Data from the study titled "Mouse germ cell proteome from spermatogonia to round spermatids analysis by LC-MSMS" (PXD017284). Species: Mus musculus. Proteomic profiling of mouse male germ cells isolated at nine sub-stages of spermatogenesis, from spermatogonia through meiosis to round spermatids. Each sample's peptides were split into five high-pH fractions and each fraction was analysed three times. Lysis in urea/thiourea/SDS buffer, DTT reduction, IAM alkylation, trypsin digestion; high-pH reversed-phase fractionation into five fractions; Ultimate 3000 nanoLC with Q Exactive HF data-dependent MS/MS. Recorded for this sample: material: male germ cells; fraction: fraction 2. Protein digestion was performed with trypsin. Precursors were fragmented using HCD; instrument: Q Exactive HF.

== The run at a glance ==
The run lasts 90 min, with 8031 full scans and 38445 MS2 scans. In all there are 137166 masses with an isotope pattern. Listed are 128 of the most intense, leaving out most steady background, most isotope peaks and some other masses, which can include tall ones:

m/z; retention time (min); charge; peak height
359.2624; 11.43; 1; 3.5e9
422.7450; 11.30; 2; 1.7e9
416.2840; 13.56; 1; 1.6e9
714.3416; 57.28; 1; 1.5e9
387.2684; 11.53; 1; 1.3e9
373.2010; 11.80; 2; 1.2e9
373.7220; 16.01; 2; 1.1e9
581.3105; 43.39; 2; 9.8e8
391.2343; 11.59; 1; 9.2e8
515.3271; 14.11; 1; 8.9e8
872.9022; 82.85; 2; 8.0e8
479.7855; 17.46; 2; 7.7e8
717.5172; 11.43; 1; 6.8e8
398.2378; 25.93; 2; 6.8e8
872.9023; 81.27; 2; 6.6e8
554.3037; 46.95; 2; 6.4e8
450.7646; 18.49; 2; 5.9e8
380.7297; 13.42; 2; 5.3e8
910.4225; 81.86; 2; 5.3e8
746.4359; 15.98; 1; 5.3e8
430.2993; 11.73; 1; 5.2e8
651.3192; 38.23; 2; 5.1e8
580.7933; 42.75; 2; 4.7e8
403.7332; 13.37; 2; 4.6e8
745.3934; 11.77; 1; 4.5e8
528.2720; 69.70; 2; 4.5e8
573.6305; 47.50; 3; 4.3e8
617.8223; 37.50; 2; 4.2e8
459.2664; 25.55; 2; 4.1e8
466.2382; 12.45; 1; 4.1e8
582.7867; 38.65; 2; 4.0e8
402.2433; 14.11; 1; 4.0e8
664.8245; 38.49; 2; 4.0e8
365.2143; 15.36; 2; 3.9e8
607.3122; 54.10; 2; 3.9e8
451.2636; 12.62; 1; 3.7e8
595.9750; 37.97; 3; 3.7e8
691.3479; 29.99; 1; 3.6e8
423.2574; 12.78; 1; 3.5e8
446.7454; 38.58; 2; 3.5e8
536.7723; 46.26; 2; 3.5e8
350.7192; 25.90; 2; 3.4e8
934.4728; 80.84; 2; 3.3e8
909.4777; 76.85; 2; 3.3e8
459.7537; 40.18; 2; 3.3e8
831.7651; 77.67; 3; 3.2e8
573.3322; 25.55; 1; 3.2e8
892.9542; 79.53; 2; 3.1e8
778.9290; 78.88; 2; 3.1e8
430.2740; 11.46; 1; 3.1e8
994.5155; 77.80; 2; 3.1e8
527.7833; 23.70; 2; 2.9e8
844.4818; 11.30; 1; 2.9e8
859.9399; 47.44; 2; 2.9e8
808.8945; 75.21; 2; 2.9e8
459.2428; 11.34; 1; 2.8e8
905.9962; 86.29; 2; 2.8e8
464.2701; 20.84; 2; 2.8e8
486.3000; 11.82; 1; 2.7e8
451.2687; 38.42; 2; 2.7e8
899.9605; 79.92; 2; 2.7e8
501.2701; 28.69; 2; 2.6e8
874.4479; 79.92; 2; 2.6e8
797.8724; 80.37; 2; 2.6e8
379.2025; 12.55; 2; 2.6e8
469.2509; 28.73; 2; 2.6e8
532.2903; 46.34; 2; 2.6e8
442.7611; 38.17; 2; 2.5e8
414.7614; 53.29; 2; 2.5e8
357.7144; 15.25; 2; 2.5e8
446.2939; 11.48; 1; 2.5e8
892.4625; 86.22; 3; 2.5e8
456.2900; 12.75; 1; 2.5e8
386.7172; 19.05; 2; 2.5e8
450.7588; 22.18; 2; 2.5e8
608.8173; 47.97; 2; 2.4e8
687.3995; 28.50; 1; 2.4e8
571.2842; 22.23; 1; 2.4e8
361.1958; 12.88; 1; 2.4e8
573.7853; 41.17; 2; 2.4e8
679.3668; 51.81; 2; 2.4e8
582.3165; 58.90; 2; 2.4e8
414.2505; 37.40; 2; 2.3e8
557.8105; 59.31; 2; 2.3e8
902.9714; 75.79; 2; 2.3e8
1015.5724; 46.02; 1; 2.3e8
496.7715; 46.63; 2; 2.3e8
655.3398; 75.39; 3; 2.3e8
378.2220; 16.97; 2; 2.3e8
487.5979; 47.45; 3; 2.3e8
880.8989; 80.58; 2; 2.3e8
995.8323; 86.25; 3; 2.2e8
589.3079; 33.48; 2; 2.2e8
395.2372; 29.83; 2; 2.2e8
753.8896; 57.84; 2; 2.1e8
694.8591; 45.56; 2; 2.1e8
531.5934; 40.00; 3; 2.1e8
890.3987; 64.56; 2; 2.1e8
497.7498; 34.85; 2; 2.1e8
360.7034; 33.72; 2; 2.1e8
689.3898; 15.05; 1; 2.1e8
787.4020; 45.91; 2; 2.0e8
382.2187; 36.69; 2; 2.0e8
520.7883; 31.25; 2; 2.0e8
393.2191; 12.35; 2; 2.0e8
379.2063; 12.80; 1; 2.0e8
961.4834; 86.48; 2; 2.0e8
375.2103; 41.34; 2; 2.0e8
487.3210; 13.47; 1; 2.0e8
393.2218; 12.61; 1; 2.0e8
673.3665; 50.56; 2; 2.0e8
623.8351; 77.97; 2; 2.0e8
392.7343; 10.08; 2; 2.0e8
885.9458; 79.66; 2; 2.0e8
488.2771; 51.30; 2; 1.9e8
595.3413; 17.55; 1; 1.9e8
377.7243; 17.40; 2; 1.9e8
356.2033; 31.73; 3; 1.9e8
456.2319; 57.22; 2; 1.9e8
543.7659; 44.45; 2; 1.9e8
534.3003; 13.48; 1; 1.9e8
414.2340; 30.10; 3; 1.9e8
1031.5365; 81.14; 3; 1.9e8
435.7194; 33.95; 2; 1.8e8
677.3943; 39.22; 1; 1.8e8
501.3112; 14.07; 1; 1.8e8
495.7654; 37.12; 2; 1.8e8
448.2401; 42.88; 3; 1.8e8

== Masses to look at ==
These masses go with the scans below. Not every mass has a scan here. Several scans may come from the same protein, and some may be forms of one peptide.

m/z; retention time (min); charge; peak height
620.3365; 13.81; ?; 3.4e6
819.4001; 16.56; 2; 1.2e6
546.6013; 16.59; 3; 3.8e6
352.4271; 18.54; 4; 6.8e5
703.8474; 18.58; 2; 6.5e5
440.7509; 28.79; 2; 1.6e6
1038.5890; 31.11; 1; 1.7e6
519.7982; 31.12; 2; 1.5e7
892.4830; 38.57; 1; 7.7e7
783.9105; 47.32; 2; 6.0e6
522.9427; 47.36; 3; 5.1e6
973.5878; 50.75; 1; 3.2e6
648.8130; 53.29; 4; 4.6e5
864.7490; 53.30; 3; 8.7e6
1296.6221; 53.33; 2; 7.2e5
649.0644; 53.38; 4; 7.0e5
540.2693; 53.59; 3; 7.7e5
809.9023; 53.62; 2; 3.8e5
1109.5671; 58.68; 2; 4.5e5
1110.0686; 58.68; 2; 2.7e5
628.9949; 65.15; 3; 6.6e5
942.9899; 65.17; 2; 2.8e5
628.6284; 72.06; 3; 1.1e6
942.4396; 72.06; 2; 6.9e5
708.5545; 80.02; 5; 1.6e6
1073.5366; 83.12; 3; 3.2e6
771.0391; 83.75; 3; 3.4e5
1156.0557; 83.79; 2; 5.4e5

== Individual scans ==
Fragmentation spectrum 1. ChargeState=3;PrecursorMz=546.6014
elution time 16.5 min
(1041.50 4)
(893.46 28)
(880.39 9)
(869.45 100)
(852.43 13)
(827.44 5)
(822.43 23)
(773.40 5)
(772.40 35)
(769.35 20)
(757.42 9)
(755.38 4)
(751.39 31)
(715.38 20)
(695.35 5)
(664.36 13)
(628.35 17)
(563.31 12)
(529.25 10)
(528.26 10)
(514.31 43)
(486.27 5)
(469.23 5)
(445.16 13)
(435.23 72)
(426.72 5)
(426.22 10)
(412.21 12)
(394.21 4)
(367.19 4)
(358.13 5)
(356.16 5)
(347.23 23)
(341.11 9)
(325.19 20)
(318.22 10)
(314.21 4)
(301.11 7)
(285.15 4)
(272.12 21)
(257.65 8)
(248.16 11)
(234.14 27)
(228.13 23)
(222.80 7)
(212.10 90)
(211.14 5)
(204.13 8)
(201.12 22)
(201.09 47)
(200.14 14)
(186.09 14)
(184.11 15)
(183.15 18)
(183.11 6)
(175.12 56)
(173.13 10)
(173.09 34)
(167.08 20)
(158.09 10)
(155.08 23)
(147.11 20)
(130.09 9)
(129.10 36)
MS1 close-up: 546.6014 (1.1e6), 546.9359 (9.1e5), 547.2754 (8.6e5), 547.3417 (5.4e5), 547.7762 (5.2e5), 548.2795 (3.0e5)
Call: PNLSGQGDPGSNPNKR
Est. probability: 0.99
Could also be: none in contention
Annotated peaks: {"y1": 175.12, "y4": 514.31, "y4++": 257.65, "y5": 628.35, "y6": 715.38, "y7": 772.40, "y8": 869.45, "y8++": 435.23, "y10": 1041.50, "b2": 212.10, "b3": 325.19, "b4": 412.21, "b5": 469.23, "b8": 769.35, "y1-NH3": 158.09, "y7-NH3": 755.38, "y8-NH3": 852.43, "y8-H2O++": 426.22, "y8-NH3++": 426.72, "b4-H2O": 394.21, "a2": 184.11, "internal PG": 155.08, "internal LS-CO": 173.13, "internal LS-H2O": 183.11, "internal GQ": 186.09, "internal NL-CO": 200.14, "internal LS": 201.12, "internal NL": 228.13, "internal QGD": 301.11, "internal PGSN": 356.16, "internal GQGD": 358.13}

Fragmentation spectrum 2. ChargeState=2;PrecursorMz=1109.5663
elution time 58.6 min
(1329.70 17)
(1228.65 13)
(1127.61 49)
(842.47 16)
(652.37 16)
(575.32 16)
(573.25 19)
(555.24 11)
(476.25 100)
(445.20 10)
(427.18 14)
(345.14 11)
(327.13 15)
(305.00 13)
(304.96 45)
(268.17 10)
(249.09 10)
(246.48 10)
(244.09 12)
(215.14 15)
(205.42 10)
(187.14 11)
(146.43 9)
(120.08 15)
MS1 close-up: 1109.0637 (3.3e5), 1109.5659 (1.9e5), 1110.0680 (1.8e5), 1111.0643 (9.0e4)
Call: QDTVEITTTTPSTPAVVPMTK at M+1
Est. probability: 0.90
Could also be: none in contention
Annotated peaks: {"y4": 476.25, "y5": 575.32, "y8": 842.47, "y11": 1127.61, "y12": 1228.65, "y13": 1329.70, "b2": 244.09, "b3": 345.14, "b5": 573.25, "b3-H2O": 327.13, "b4-NH3": 427.18, "b5-H2O": 555.24, "internal IT-CO": 187.14, "internal IT": 215.14, "internal PAV": 268.17}

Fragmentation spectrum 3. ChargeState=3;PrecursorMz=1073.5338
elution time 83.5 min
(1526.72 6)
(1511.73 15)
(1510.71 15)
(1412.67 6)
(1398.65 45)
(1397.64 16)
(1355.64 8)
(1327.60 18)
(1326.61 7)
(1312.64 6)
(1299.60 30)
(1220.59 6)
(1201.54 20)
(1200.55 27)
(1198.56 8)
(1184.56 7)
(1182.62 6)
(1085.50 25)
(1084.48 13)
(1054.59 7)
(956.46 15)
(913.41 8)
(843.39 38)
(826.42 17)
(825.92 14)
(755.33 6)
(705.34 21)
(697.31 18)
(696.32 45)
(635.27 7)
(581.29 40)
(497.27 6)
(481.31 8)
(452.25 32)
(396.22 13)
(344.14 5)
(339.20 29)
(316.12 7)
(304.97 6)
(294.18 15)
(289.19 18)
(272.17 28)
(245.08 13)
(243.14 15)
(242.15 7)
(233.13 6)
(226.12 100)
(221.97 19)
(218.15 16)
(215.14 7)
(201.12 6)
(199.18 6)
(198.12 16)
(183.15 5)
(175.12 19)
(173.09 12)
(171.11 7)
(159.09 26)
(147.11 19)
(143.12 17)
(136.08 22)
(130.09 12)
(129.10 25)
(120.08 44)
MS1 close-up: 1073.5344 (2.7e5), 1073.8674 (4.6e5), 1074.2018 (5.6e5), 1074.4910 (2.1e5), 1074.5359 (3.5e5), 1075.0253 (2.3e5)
Call: GLPQLGTLGAGNHYAEIQVVDEIFN[+0.9840]EYAAK
Est. probability: 0.98
Could also be: none in contention
Annotated peaks: {"y1": 147.11, "y2": 218.15, "y3": 289.19, "y4": 452.25, "y5": 581.29, "y6": 696.32, "y7": 843.39, "y8": 956.46, "y9": 1085.50, "y10": 1200.55, "y11": 1299.60, "y12": 1398.65, "y13": 1526.72, "y25++": 1355.64, "b2": 171.11, "b4": 396.22, "y1-H2O": 129.10, "y1-NH3": 130.09, "y2-NH3": 201.12, "a2": 143.12, "internal PQ-CO": 198.12, "internal TL": 215.14, "internal PQ": 226.12, "internal QL": 242.15, "internal DE": 245.08, "internal LPQ": 339.20, "internal VDE": 344.14, "internal PQLGT": 497.27, "imm. F": 120.08, "imm. Y": 136.08}

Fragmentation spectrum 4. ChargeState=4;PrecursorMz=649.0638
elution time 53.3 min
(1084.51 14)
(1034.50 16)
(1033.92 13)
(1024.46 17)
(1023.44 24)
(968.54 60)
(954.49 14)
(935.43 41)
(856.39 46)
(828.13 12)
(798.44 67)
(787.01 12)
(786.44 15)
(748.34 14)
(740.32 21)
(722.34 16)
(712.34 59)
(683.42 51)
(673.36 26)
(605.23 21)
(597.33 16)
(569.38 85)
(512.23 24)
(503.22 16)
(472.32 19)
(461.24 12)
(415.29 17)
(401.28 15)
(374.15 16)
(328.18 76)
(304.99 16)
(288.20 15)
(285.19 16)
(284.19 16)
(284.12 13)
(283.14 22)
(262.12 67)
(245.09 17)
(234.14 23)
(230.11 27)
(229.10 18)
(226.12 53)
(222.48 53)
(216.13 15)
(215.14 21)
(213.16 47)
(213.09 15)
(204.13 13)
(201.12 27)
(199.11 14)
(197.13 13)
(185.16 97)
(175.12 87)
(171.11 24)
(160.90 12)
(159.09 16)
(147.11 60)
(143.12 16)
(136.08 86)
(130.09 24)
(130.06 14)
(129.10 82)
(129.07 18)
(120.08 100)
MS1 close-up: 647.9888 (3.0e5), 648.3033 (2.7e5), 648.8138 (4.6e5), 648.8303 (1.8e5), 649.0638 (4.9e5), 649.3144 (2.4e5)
Call: TQAQHSSPGEMASSPQGLDNPALLR at M+1
Est. probability: 0.99
Could also be: none in contention
Annotated peaks: {"y1": 175.12, "y2": 288.20, "y3": 401.28, "y4": 472.32, "y5": 569.38, "y5++": 285.19, "y6": 683.42, "y7": 798.44, "y9": 968.54, "y11++": 597.33, "b2": 230.11, "b7": 740.32, "b10": 1023.44, "b10++": 512.23, "b2-NH3": 213.09, "b3-H2O": 283.14, "b3-NH3": 284.12, "b10-H2O++": 503.22, "a7": 712.34}

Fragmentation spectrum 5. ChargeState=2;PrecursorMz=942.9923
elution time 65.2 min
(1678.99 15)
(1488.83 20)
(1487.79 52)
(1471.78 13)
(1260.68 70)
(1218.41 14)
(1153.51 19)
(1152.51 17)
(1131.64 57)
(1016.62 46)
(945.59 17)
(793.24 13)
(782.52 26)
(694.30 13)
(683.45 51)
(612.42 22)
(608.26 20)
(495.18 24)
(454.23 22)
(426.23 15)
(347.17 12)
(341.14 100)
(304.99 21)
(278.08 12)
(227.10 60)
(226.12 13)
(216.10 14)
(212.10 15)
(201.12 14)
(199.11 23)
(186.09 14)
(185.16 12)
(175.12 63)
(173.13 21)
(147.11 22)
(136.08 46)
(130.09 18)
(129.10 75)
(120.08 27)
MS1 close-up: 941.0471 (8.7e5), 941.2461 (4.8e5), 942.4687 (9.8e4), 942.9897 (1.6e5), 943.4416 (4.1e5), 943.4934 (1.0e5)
Call: GNPENIEDAYVAVIRPK
Est. probability: 0.99
Could also be: none in contention
Annotated peaks: {"y1": 147.11, "y5": 612.42, "y6": 683.45, "y7": 782.52, "y8": 945.59, "y9": 1016.62, "y10": 1131.64, "y11": 1260.68, "y13": 1487.79, "y1-H2O": 129.10, "y1-NH3": 130.09, "b5-NH3": 495.18, "b6-NH3": 608.26, "internal PE-CO": 199.11, "internal NP": 212.10, "internal PE": 227.10, "internal NPE": 341.14, "internal PENI": 454.23, "imm. Y": 136.08}

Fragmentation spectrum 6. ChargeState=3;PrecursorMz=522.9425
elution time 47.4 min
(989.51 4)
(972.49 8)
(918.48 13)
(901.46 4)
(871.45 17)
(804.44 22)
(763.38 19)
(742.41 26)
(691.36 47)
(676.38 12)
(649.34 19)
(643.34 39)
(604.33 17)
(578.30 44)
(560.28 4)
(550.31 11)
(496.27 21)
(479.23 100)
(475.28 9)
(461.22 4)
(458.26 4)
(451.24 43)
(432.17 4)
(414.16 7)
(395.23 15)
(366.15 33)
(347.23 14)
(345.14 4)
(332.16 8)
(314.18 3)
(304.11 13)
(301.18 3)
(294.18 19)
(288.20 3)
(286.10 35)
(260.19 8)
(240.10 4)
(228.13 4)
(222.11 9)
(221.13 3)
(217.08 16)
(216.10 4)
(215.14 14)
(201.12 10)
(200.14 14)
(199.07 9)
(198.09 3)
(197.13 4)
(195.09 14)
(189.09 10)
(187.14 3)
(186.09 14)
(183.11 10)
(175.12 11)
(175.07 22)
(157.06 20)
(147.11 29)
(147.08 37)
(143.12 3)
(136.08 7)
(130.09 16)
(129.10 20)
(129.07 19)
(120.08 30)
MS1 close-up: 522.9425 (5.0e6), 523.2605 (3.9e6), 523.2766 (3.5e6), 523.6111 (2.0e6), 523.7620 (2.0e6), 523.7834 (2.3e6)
Call: HGGGGIVANLSEQSLK
Est. probability: 0.99
Could also be: none in contention
Annotated peaks: {"y1": 147.11, "y2": 260.19, "y3": 347.23, "y4": 475.28, "y5": 604.33, "y6": 691.36, "y7": 804.44, "y8": 918.48, "b2": 195.09, "b5": 366.15, "b6": 479.23, "b7": 578.30, "b8": 649.34, "b9": 763.38, "y1-H2O": 129.10, "y1-NH3": 130.09, "y4-NH3": 458.26, "y8-NH3": 901.46, "y9-NH3": 972.49, "b6-H2O": 461.22, "a6": 451.24, "a7": 550.31, "internal LS-H2O": 183.11, "internal AN": 186.09, "internal SE-CO": 189.09, "internal QS-H2O": 198.09, "internal SE-H2O": 199.07, "internal NL-CO": 200.14, "internal LS": 201.12, "internal QS": 216.10, "internal SE": 217.08, "internal NL": 228.13, "internal SEQ": 345.14, "internal SEQS": 432.17}
Looks chimeric with: SSEVFTTFK, charge 2, m/z 523.26; its peaks: b2 175.07, y2 294.18, b3 304.11, y3 395.23, y4 496.27, y5 643.34, y6 742.41, y7 871.45

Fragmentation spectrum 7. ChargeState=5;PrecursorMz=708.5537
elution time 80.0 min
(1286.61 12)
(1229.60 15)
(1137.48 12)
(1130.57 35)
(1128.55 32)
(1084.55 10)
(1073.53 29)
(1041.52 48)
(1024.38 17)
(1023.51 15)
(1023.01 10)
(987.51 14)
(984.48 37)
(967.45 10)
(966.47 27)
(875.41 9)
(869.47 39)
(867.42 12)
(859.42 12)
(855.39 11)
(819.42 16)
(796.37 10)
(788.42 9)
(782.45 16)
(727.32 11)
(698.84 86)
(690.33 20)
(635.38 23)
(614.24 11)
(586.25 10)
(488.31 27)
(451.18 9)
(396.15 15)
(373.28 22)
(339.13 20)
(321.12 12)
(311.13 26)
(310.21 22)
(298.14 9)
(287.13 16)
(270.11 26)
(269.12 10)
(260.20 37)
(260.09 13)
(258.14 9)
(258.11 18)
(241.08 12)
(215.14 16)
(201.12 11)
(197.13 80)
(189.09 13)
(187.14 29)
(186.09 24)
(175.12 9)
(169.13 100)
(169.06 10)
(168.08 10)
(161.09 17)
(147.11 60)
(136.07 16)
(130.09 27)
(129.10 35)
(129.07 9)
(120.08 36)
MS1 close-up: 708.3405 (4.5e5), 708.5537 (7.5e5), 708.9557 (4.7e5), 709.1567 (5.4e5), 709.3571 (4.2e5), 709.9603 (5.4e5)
Call: TSFDYLQEVPVLTLDVNEDFKDKHESLVEK at M+1
Est. probability: 0.90
Could also be: none in contention
Annotated peaks: {"y1": 147.11, "y4": 488.31, "y9": 1084.55, "y14++": 859.42, "y16++": 966.47, "y17++": 1023.01, "y18++": 1073.53, "b2": 189.09, "b4": 451.18, "b5": 614.24, "b6": 727.32, "b7": 855.39, "y1-H2O": 129.10, "y1-NH3": 130.09, "y2-H2O": 258.14, "a2": 161.09, "a5": 586.25, "internal PVL": 310.21, "imm. F": 120.08, "imm. Y": 136.07, "y17++ isotope": 1023.51}

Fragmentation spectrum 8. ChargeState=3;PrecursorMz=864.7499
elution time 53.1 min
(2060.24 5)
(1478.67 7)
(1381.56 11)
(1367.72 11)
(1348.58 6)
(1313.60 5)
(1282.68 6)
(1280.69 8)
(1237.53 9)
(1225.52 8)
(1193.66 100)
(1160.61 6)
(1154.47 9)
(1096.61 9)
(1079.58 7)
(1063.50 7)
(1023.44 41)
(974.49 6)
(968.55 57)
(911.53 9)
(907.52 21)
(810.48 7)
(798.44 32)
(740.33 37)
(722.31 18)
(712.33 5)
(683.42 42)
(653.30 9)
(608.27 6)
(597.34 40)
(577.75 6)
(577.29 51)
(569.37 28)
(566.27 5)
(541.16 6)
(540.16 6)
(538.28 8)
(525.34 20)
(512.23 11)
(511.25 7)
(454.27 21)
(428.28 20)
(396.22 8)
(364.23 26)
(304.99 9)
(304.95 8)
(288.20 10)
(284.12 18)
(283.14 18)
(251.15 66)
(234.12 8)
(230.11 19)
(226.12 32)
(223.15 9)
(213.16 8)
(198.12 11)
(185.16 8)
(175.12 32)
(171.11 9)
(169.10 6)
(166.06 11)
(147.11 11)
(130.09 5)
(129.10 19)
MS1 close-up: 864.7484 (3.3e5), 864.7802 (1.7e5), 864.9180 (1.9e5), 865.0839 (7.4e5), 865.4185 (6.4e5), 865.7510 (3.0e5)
Call: TQAQHSSPGEMASSPQGLDNPALLR
Est. probability: 0.99
Could also be: none in contention
Annotated peaks: {"y1": 175.12, "y2": 288.20, "y5": 569.37, "y6": 683.42, "y7": 798.44, "y8": 911.53, "y9": 968.55, "y10": 1096.61, "y11": 1193.66, "y11++": 597.34, "y12": 1280.69, "y13": 1367.72, "b2": 230.11, "b5": 566.27, "b6": 653.30, "b7": 740.33, "b10": 1023.44, "b10++": 512.23, "b11": 1154.47, "b11++": 577.75, "b12": 1225.52, "y10-NH3": 1079.58, "b3-H2O": 283.14, "b3-NH3": 284.12, "b7-H2O": 722.31, "a7": 712.33, "internal PA": 169.10, "internal GL": 171.11, "internal PQ-CO": 198.12, "internal PQ": 226.12, "internal PQGL": 396.22}

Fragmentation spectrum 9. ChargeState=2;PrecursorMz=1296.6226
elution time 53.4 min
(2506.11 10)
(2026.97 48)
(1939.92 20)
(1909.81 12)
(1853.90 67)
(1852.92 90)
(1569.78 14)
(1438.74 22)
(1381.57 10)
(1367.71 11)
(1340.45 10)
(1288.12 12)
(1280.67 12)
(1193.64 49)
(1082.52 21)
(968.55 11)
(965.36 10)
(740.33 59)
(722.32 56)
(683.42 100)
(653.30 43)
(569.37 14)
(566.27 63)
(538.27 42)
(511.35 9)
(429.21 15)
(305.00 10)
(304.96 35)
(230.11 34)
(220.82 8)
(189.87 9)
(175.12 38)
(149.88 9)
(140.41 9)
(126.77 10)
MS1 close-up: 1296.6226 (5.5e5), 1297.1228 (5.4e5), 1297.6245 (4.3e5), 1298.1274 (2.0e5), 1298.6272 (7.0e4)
Same neutral mass as scan 8, at another charge and at about the same time. Recurring here: scan 8's b7, y1, y5, y6, y9, y11, y12 and y13.
Call: TQAQHSSPGEMASSPQGLDNPALLR
Est. probability: 0.99
Could also be: none in contention
Annotated peaks: {"y1": 175.12, "y5": 569.37, "y6": 683.42, "y9": 968.55, "y11": 1193.64, "y12": 1280.67, "y13": 1367.71, "y14": 1438.74, "y15": 1569.78, "y18": 1852.92, "y19": 1939.92, "y20": 2026.97, "y21++": 1082.52, "b2": 230.11, "b4": 429.21, "b5": 566.27, "b6": 653.30, "b7": 740.33, "b19": 1909.81, "b7-H2O": 722.32, "b14-H2O": 1381.57, "a5": 538.27, "precursor-NH3++": 1288.12}

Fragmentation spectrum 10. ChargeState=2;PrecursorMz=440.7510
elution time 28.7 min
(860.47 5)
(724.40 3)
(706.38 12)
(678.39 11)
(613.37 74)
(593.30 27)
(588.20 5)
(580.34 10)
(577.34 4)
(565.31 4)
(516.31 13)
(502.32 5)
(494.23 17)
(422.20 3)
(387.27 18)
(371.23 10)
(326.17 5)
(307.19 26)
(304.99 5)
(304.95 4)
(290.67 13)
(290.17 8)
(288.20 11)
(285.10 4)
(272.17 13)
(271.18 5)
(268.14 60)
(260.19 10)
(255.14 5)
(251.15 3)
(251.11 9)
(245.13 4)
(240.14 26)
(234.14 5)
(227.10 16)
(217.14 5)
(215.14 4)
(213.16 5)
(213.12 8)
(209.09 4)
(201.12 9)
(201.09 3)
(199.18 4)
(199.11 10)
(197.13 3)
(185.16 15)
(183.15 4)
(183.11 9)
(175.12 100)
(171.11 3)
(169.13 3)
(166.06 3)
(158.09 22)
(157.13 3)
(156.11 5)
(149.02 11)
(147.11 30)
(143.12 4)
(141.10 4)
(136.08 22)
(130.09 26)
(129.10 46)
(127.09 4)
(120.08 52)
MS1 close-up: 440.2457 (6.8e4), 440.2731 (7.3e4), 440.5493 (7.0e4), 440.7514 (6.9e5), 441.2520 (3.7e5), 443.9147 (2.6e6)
Call: [-17.0265]-QRPEVLR
Est. probability: 0.99
Could also be: none in contention
Annotated peaks: {"y1": 175.12, "y2": 288.20, "y3": 387.27, "y4": 516.31, "y5": 613.37, "y5++": 307.19, "b2": 268.14, "b4": 494.23, "b5": 593.30, "b6": 706.38, "y1-NH3": 158.09, "y2-NH3": 271.18, "b2-NH3": 251.11, "a2": 240.14, "a5": 565.31, "a6": 678.39, "internal VL-CO": 185.16, "internal PE-CO": 199.11, "internal PE-H2O": 209.09, "internal VL": 213.16, "internal PE": 227.10, "internal PEV": 326.17}

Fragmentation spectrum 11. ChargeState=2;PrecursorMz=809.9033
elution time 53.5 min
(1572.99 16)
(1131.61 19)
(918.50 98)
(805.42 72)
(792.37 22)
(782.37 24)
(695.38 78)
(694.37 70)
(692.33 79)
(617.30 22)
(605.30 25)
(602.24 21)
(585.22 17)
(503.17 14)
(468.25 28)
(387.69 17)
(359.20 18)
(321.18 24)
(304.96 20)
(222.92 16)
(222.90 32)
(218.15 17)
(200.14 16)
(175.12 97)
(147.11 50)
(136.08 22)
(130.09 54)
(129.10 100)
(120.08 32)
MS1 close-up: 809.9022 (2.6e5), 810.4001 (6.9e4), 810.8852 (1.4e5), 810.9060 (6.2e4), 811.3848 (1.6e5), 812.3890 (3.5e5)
Call: VSDGENVIISHFSSK
Est. probability: 0.99
Could also be: none in contention
Annotated peaks: {"y1": 147.11, "y3": 321.18, "y4": 468.25, "y5": 605.30, "y6": 692.33, "y7": 805.42, "y8": 918.50, "y10": 1131.61, "b6": 602.24, "y1-H2O": 129.10, "y1-NH3": 130.09, "b6-NH3": 585.22, "imm. F": 120.08}

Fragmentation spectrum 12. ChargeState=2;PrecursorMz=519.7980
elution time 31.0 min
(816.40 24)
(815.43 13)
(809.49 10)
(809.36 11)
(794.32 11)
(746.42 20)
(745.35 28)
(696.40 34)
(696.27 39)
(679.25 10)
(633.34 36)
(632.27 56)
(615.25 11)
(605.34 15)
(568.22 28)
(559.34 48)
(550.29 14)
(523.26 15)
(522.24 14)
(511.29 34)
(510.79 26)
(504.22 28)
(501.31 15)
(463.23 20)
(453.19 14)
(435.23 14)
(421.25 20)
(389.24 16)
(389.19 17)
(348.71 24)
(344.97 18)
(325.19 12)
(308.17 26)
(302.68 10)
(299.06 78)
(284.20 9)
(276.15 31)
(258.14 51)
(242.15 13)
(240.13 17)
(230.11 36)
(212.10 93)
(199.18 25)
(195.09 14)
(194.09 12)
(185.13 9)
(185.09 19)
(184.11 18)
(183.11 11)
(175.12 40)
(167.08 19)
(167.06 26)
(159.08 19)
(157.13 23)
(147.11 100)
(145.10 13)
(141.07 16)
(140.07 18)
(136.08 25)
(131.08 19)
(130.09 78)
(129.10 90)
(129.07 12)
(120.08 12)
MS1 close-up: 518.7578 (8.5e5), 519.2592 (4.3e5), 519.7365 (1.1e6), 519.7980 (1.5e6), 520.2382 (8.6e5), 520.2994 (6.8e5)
Call: QTIHGILEK
Est. probability: 0.99
Could also be: none in contention
Annotated peaks: {"y1": 147.11, "y2": 276.15, "y3": 389.24, "y5": 559.34, "y6": 696.40, "y6++": 348.71, "y7": 809.49, "b2": 230.11, "y1-H2O": 129.10, "y1-NH3": 130.09, "y2-H2O": 258.14, "b2-H2O": 212.10, "b3-H2O": 325.19, "b4-NH3": 463.23, "b7-NH3": 746.42, "precursor-H2O++": 510.79, "precursor-NH3++": 511.29, "internal GIL": 284.20, "internal IHG": 308.17, "internal IHGI": 421.25}

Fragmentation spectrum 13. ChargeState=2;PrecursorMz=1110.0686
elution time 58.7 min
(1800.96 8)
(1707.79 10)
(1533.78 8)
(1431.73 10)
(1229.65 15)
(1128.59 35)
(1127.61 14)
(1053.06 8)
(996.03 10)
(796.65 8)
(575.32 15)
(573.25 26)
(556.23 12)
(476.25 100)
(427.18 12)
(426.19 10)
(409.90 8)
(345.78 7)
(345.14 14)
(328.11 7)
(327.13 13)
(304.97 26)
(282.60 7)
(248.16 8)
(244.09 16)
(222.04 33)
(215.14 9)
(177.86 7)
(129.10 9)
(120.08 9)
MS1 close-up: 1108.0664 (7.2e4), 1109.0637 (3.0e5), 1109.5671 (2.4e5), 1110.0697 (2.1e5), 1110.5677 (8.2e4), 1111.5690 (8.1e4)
Call: QDTVEITTTTPSTPAVVPMTK at M+2
Est. probability: 0.90
Could also be: none in contention
Annotated peaks: {"y2": 248.16, "y4": 476.25, "y5": 575.32, "y11": 1127.61, "b2": 244.09, "b3": 345.14, "b5": 573.25, "y1-H2O": 129.10, "b3-H2O": 327.13, "b3-NH3": 328.11, "b4-H2O": 426.19, "b4-NH3": 427.18, "b5-NH3": 556.23, "internal IT": 215.14}

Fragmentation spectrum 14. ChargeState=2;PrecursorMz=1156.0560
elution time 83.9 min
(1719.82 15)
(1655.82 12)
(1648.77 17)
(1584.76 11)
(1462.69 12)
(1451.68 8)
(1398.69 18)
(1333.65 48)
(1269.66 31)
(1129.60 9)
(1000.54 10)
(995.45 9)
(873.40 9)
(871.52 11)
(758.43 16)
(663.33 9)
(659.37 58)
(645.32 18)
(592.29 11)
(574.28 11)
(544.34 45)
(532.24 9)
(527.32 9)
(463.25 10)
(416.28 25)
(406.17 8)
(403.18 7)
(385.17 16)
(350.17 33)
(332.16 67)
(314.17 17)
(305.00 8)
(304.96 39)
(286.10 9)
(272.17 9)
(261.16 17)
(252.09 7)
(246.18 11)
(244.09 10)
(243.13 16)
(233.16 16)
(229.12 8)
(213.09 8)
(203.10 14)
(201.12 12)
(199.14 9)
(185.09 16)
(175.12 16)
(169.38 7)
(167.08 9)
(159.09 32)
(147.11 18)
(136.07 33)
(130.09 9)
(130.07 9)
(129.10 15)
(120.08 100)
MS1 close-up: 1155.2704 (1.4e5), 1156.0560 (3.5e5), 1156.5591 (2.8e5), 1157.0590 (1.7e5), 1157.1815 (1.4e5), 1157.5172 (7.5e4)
Call: TTFLEAWEGM[+15.9949]EELVDQGLVK
Est. probability: 0.99
Could also be: none in contention
Annotated peaks: {"y1": 147.11, "y2": 246.18, "y4": 416.28, "y5": 544.34, "y6": 659.37, "y7": 758.43, "y8": 871.52, "y10": 1129.60, "y12": 1333.65, "y13": 1462.69, "y14": 1648.77, "y15": 1719.82, "b2": 203.10, "b3": 350.17, "b4": 463.25, "b5": 592.29, "b6": 663.33, "y1-H2O": 129.10, "y1-NH3": 130.09, "y5-NH3": 527.32, "y12-CH4SO": 1269.66, "y15-CH4SO": 1655.82, "b2-H2O": 185.09, "b3-H2O": 332.16, "b5-H2O": 574.28, "b6-H2O": 645.32, "internal FL-CO": 233.16, "internal LE": 243.13, "internal DQ": 244.09, "internal FL": 261.16, "internal LEA": 314.17, "imm. F": 120.08, "imm. W": 159.09}

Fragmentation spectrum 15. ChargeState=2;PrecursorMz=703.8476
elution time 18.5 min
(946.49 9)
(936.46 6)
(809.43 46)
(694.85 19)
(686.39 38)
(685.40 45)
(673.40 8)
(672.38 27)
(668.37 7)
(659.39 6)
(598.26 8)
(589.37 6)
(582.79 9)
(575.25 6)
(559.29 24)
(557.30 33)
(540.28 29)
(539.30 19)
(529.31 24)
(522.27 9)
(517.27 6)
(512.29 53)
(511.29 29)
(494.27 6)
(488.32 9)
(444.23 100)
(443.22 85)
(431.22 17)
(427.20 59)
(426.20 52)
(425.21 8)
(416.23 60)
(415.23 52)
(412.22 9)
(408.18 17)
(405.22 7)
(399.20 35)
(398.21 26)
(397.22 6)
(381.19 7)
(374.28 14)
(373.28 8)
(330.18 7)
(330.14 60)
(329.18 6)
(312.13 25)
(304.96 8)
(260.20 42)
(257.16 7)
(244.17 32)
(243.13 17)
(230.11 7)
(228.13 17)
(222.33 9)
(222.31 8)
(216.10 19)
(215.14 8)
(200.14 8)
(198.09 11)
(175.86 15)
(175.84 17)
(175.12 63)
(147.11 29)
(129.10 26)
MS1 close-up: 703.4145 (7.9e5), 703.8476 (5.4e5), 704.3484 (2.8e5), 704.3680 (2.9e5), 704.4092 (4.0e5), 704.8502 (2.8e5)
Call: ELMSHHLQQQR
Est. probability: 0.99
Could also be: none in contention
Annotated peaks: {"y1": 175.12, "y4": 559.29, "y5": 672.38, "y6": 809.43, "y6++": 405.22, "y7": 946.49, "y8++": 517.27, "y9++": 582.79, "b2": 243.13, "b5": 598.26, "a2": 215.14, "precursor-H2O++": 694.85}

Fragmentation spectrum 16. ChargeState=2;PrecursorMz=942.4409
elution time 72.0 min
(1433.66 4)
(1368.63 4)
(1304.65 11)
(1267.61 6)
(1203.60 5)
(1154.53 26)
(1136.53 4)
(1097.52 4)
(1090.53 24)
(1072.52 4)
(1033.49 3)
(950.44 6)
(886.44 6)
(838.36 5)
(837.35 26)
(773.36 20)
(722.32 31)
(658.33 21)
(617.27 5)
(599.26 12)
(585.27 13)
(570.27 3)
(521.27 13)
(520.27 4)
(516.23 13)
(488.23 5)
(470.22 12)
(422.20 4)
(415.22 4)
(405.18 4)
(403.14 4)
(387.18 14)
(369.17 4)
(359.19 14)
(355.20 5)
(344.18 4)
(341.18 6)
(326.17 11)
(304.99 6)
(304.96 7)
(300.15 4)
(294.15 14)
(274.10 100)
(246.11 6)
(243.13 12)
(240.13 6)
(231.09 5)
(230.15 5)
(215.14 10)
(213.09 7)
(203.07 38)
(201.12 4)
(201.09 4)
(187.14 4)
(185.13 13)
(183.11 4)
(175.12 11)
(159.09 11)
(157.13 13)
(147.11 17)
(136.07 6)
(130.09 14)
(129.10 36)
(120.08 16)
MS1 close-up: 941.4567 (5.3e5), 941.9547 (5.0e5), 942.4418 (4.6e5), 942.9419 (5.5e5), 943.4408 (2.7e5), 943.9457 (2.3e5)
Call: SDALETLGFLN[+0.9840]HYQM[+15.9949]K
Est. probability: 0.99
Could also be: none in contention
Annotated peaks: {"y1": 147.11, "y2": 294.15, "y3": 422.20, "y4": 585.27, "y5": 722.32, "y6": 837.35, "y7": 950.44, "y9": 1154.53, "y10": 1267.61, "b2": 203.07, "b3": 274.10, "b4": 387.18, "b5": 516.23, "b6": 617.27, "y1-H2O": 129.10, "y1-NH3": 130.09, "y2-CH4SO": 230.15, "y3-NH3": 405.18, "y4-CH4SO": 521.27, "y5-CH4SO": 658.33, "y6-CH4SO": 773.36, "y7-CH4SO": 886.44, "y10-CH4SO": 1203.60, "b4-H2O": 369.17, "b6-H2O": 599.26, "a3": 246.11, "a4": 359.19, "a5": 488.23, "internal AL-CO": 157.13, "internal AL": 185.13, "internal TL-CO": 187.14, "internal ET-H2O": 213.09, "internal TL": 215.14, "internal ET": 231.09, "internal LE": 243.13, "internal DAL": 300.15, "internal LET-H2O": 326.17, "internal LET": 344.18, "internal ALET": 415.22, "imm. F": 120.08, "imm. Y": 136.07}

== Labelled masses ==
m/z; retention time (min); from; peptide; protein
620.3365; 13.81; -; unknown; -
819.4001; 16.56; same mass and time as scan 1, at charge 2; PNLSGQGDPGSNPNKR; Hnrnpl
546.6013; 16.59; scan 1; PNLSGQGDPGSNPNKR; Hnrnpl
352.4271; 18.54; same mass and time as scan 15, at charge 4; ELMSHHLQQQR; Ncoa3
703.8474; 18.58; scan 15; ELMSHHLQQQR; Ncoa3
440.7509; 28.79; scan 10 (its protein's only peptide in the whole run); [-17.0265]-QRPEVLR; Brwd1 (rests on one peptide)
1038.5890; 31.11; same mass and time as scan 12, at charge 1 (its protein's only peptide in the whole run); QTIHGILEK; Tigar (rests on one peptide)
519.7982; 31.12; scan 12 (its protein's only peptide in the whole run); QTIHGILEK; Tigar (rests on one peptide)
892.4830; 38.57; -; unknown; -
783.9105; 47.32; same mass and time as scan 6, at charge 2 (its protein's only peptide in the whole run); HGGGGIVANLSEQSLK; Ppp1r7 (rests on one peptide)
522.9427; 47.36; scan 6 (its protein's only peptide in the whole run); HGGGGIVANLSEQSLK; Ppp1r7 (rests on one peptide)
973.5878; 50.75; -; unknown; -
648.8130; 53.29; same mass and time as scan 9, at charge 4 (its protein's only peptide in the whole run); TQAQHSSPGEMASSPQGLDNPALLR; Ddi2 (rests on one peptide)
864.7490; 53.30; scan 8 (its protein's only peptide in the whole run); TQAQHSSPGEMASSPQGLDNPALLR; Ddi2 (rests on one peptide)
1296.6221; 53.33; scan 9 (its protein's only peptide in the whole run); TQAQHSSPGEMASSPQGLDNPALLR; Ddi2 (rests on one peptide)
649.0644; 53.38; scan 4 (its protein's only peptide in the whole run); TQAQHSSPGEMASSPQGLDNPALLR at M+1; Ddi2 (rests on one peptide)
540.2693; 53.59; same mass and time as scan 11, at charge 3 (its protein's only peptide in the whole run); VSDGENVIISHFSSK; Pnpla2 (rests on one peptide)
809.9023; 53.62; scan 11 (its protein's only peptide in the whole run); VSDGENVIISHFSSK; Pnpla2 (rests on one peptide)
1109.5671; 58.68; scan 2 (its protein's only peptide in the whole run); QDTVEITTTTPSTPAVVPMTK at M+1; Phrf1 (rests on one peptide)
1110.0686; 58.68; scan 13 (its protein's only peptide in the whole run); QDTVEITTTTPSTPAVVPMTK at M+2; Phrf1 (rests on one peptide)
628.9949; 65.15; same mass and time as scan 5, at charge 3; GNPENIEDAYVAVIRPK; Krit1
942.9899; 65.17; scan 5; GNPENIEDAYVAVIRPK; Krit1
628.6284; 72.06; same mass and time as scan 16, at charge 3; SDALETLGFLN[+0.9840]HYQM[+15.9949]K; Hnrnpl
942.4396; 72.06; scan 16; SDALETLGFLN[+0.9840]HYQM[+15.9949]K; Hnrnpl
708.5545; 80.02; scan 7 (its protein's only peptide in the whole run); TSFDYLQEVPVLTLDVNEDFKDKHESLVEK at M+1; Dck (rests on one peptide)
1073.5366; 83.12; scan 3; GLPQLGTLGAGNHYAEIQVVDEIFN[+0.9840]EYAAK; Rtcb
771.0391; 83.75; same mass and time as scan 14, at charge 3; TTFLEAWEGM[+15.9949]EELVDQGLVK; Akr1b8
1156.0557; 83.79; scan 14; TTFLEAWEGM[+15.9949]EELVDQGLVK; Akr1b8

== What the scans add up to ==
- Scans 1 and 16: 2 peptides of Heterogeneous nuclear ribonucleoprotein L (Hnrnpl, Q8R081). These scans cover residues 285-300 and 550-565 of its 586 residues.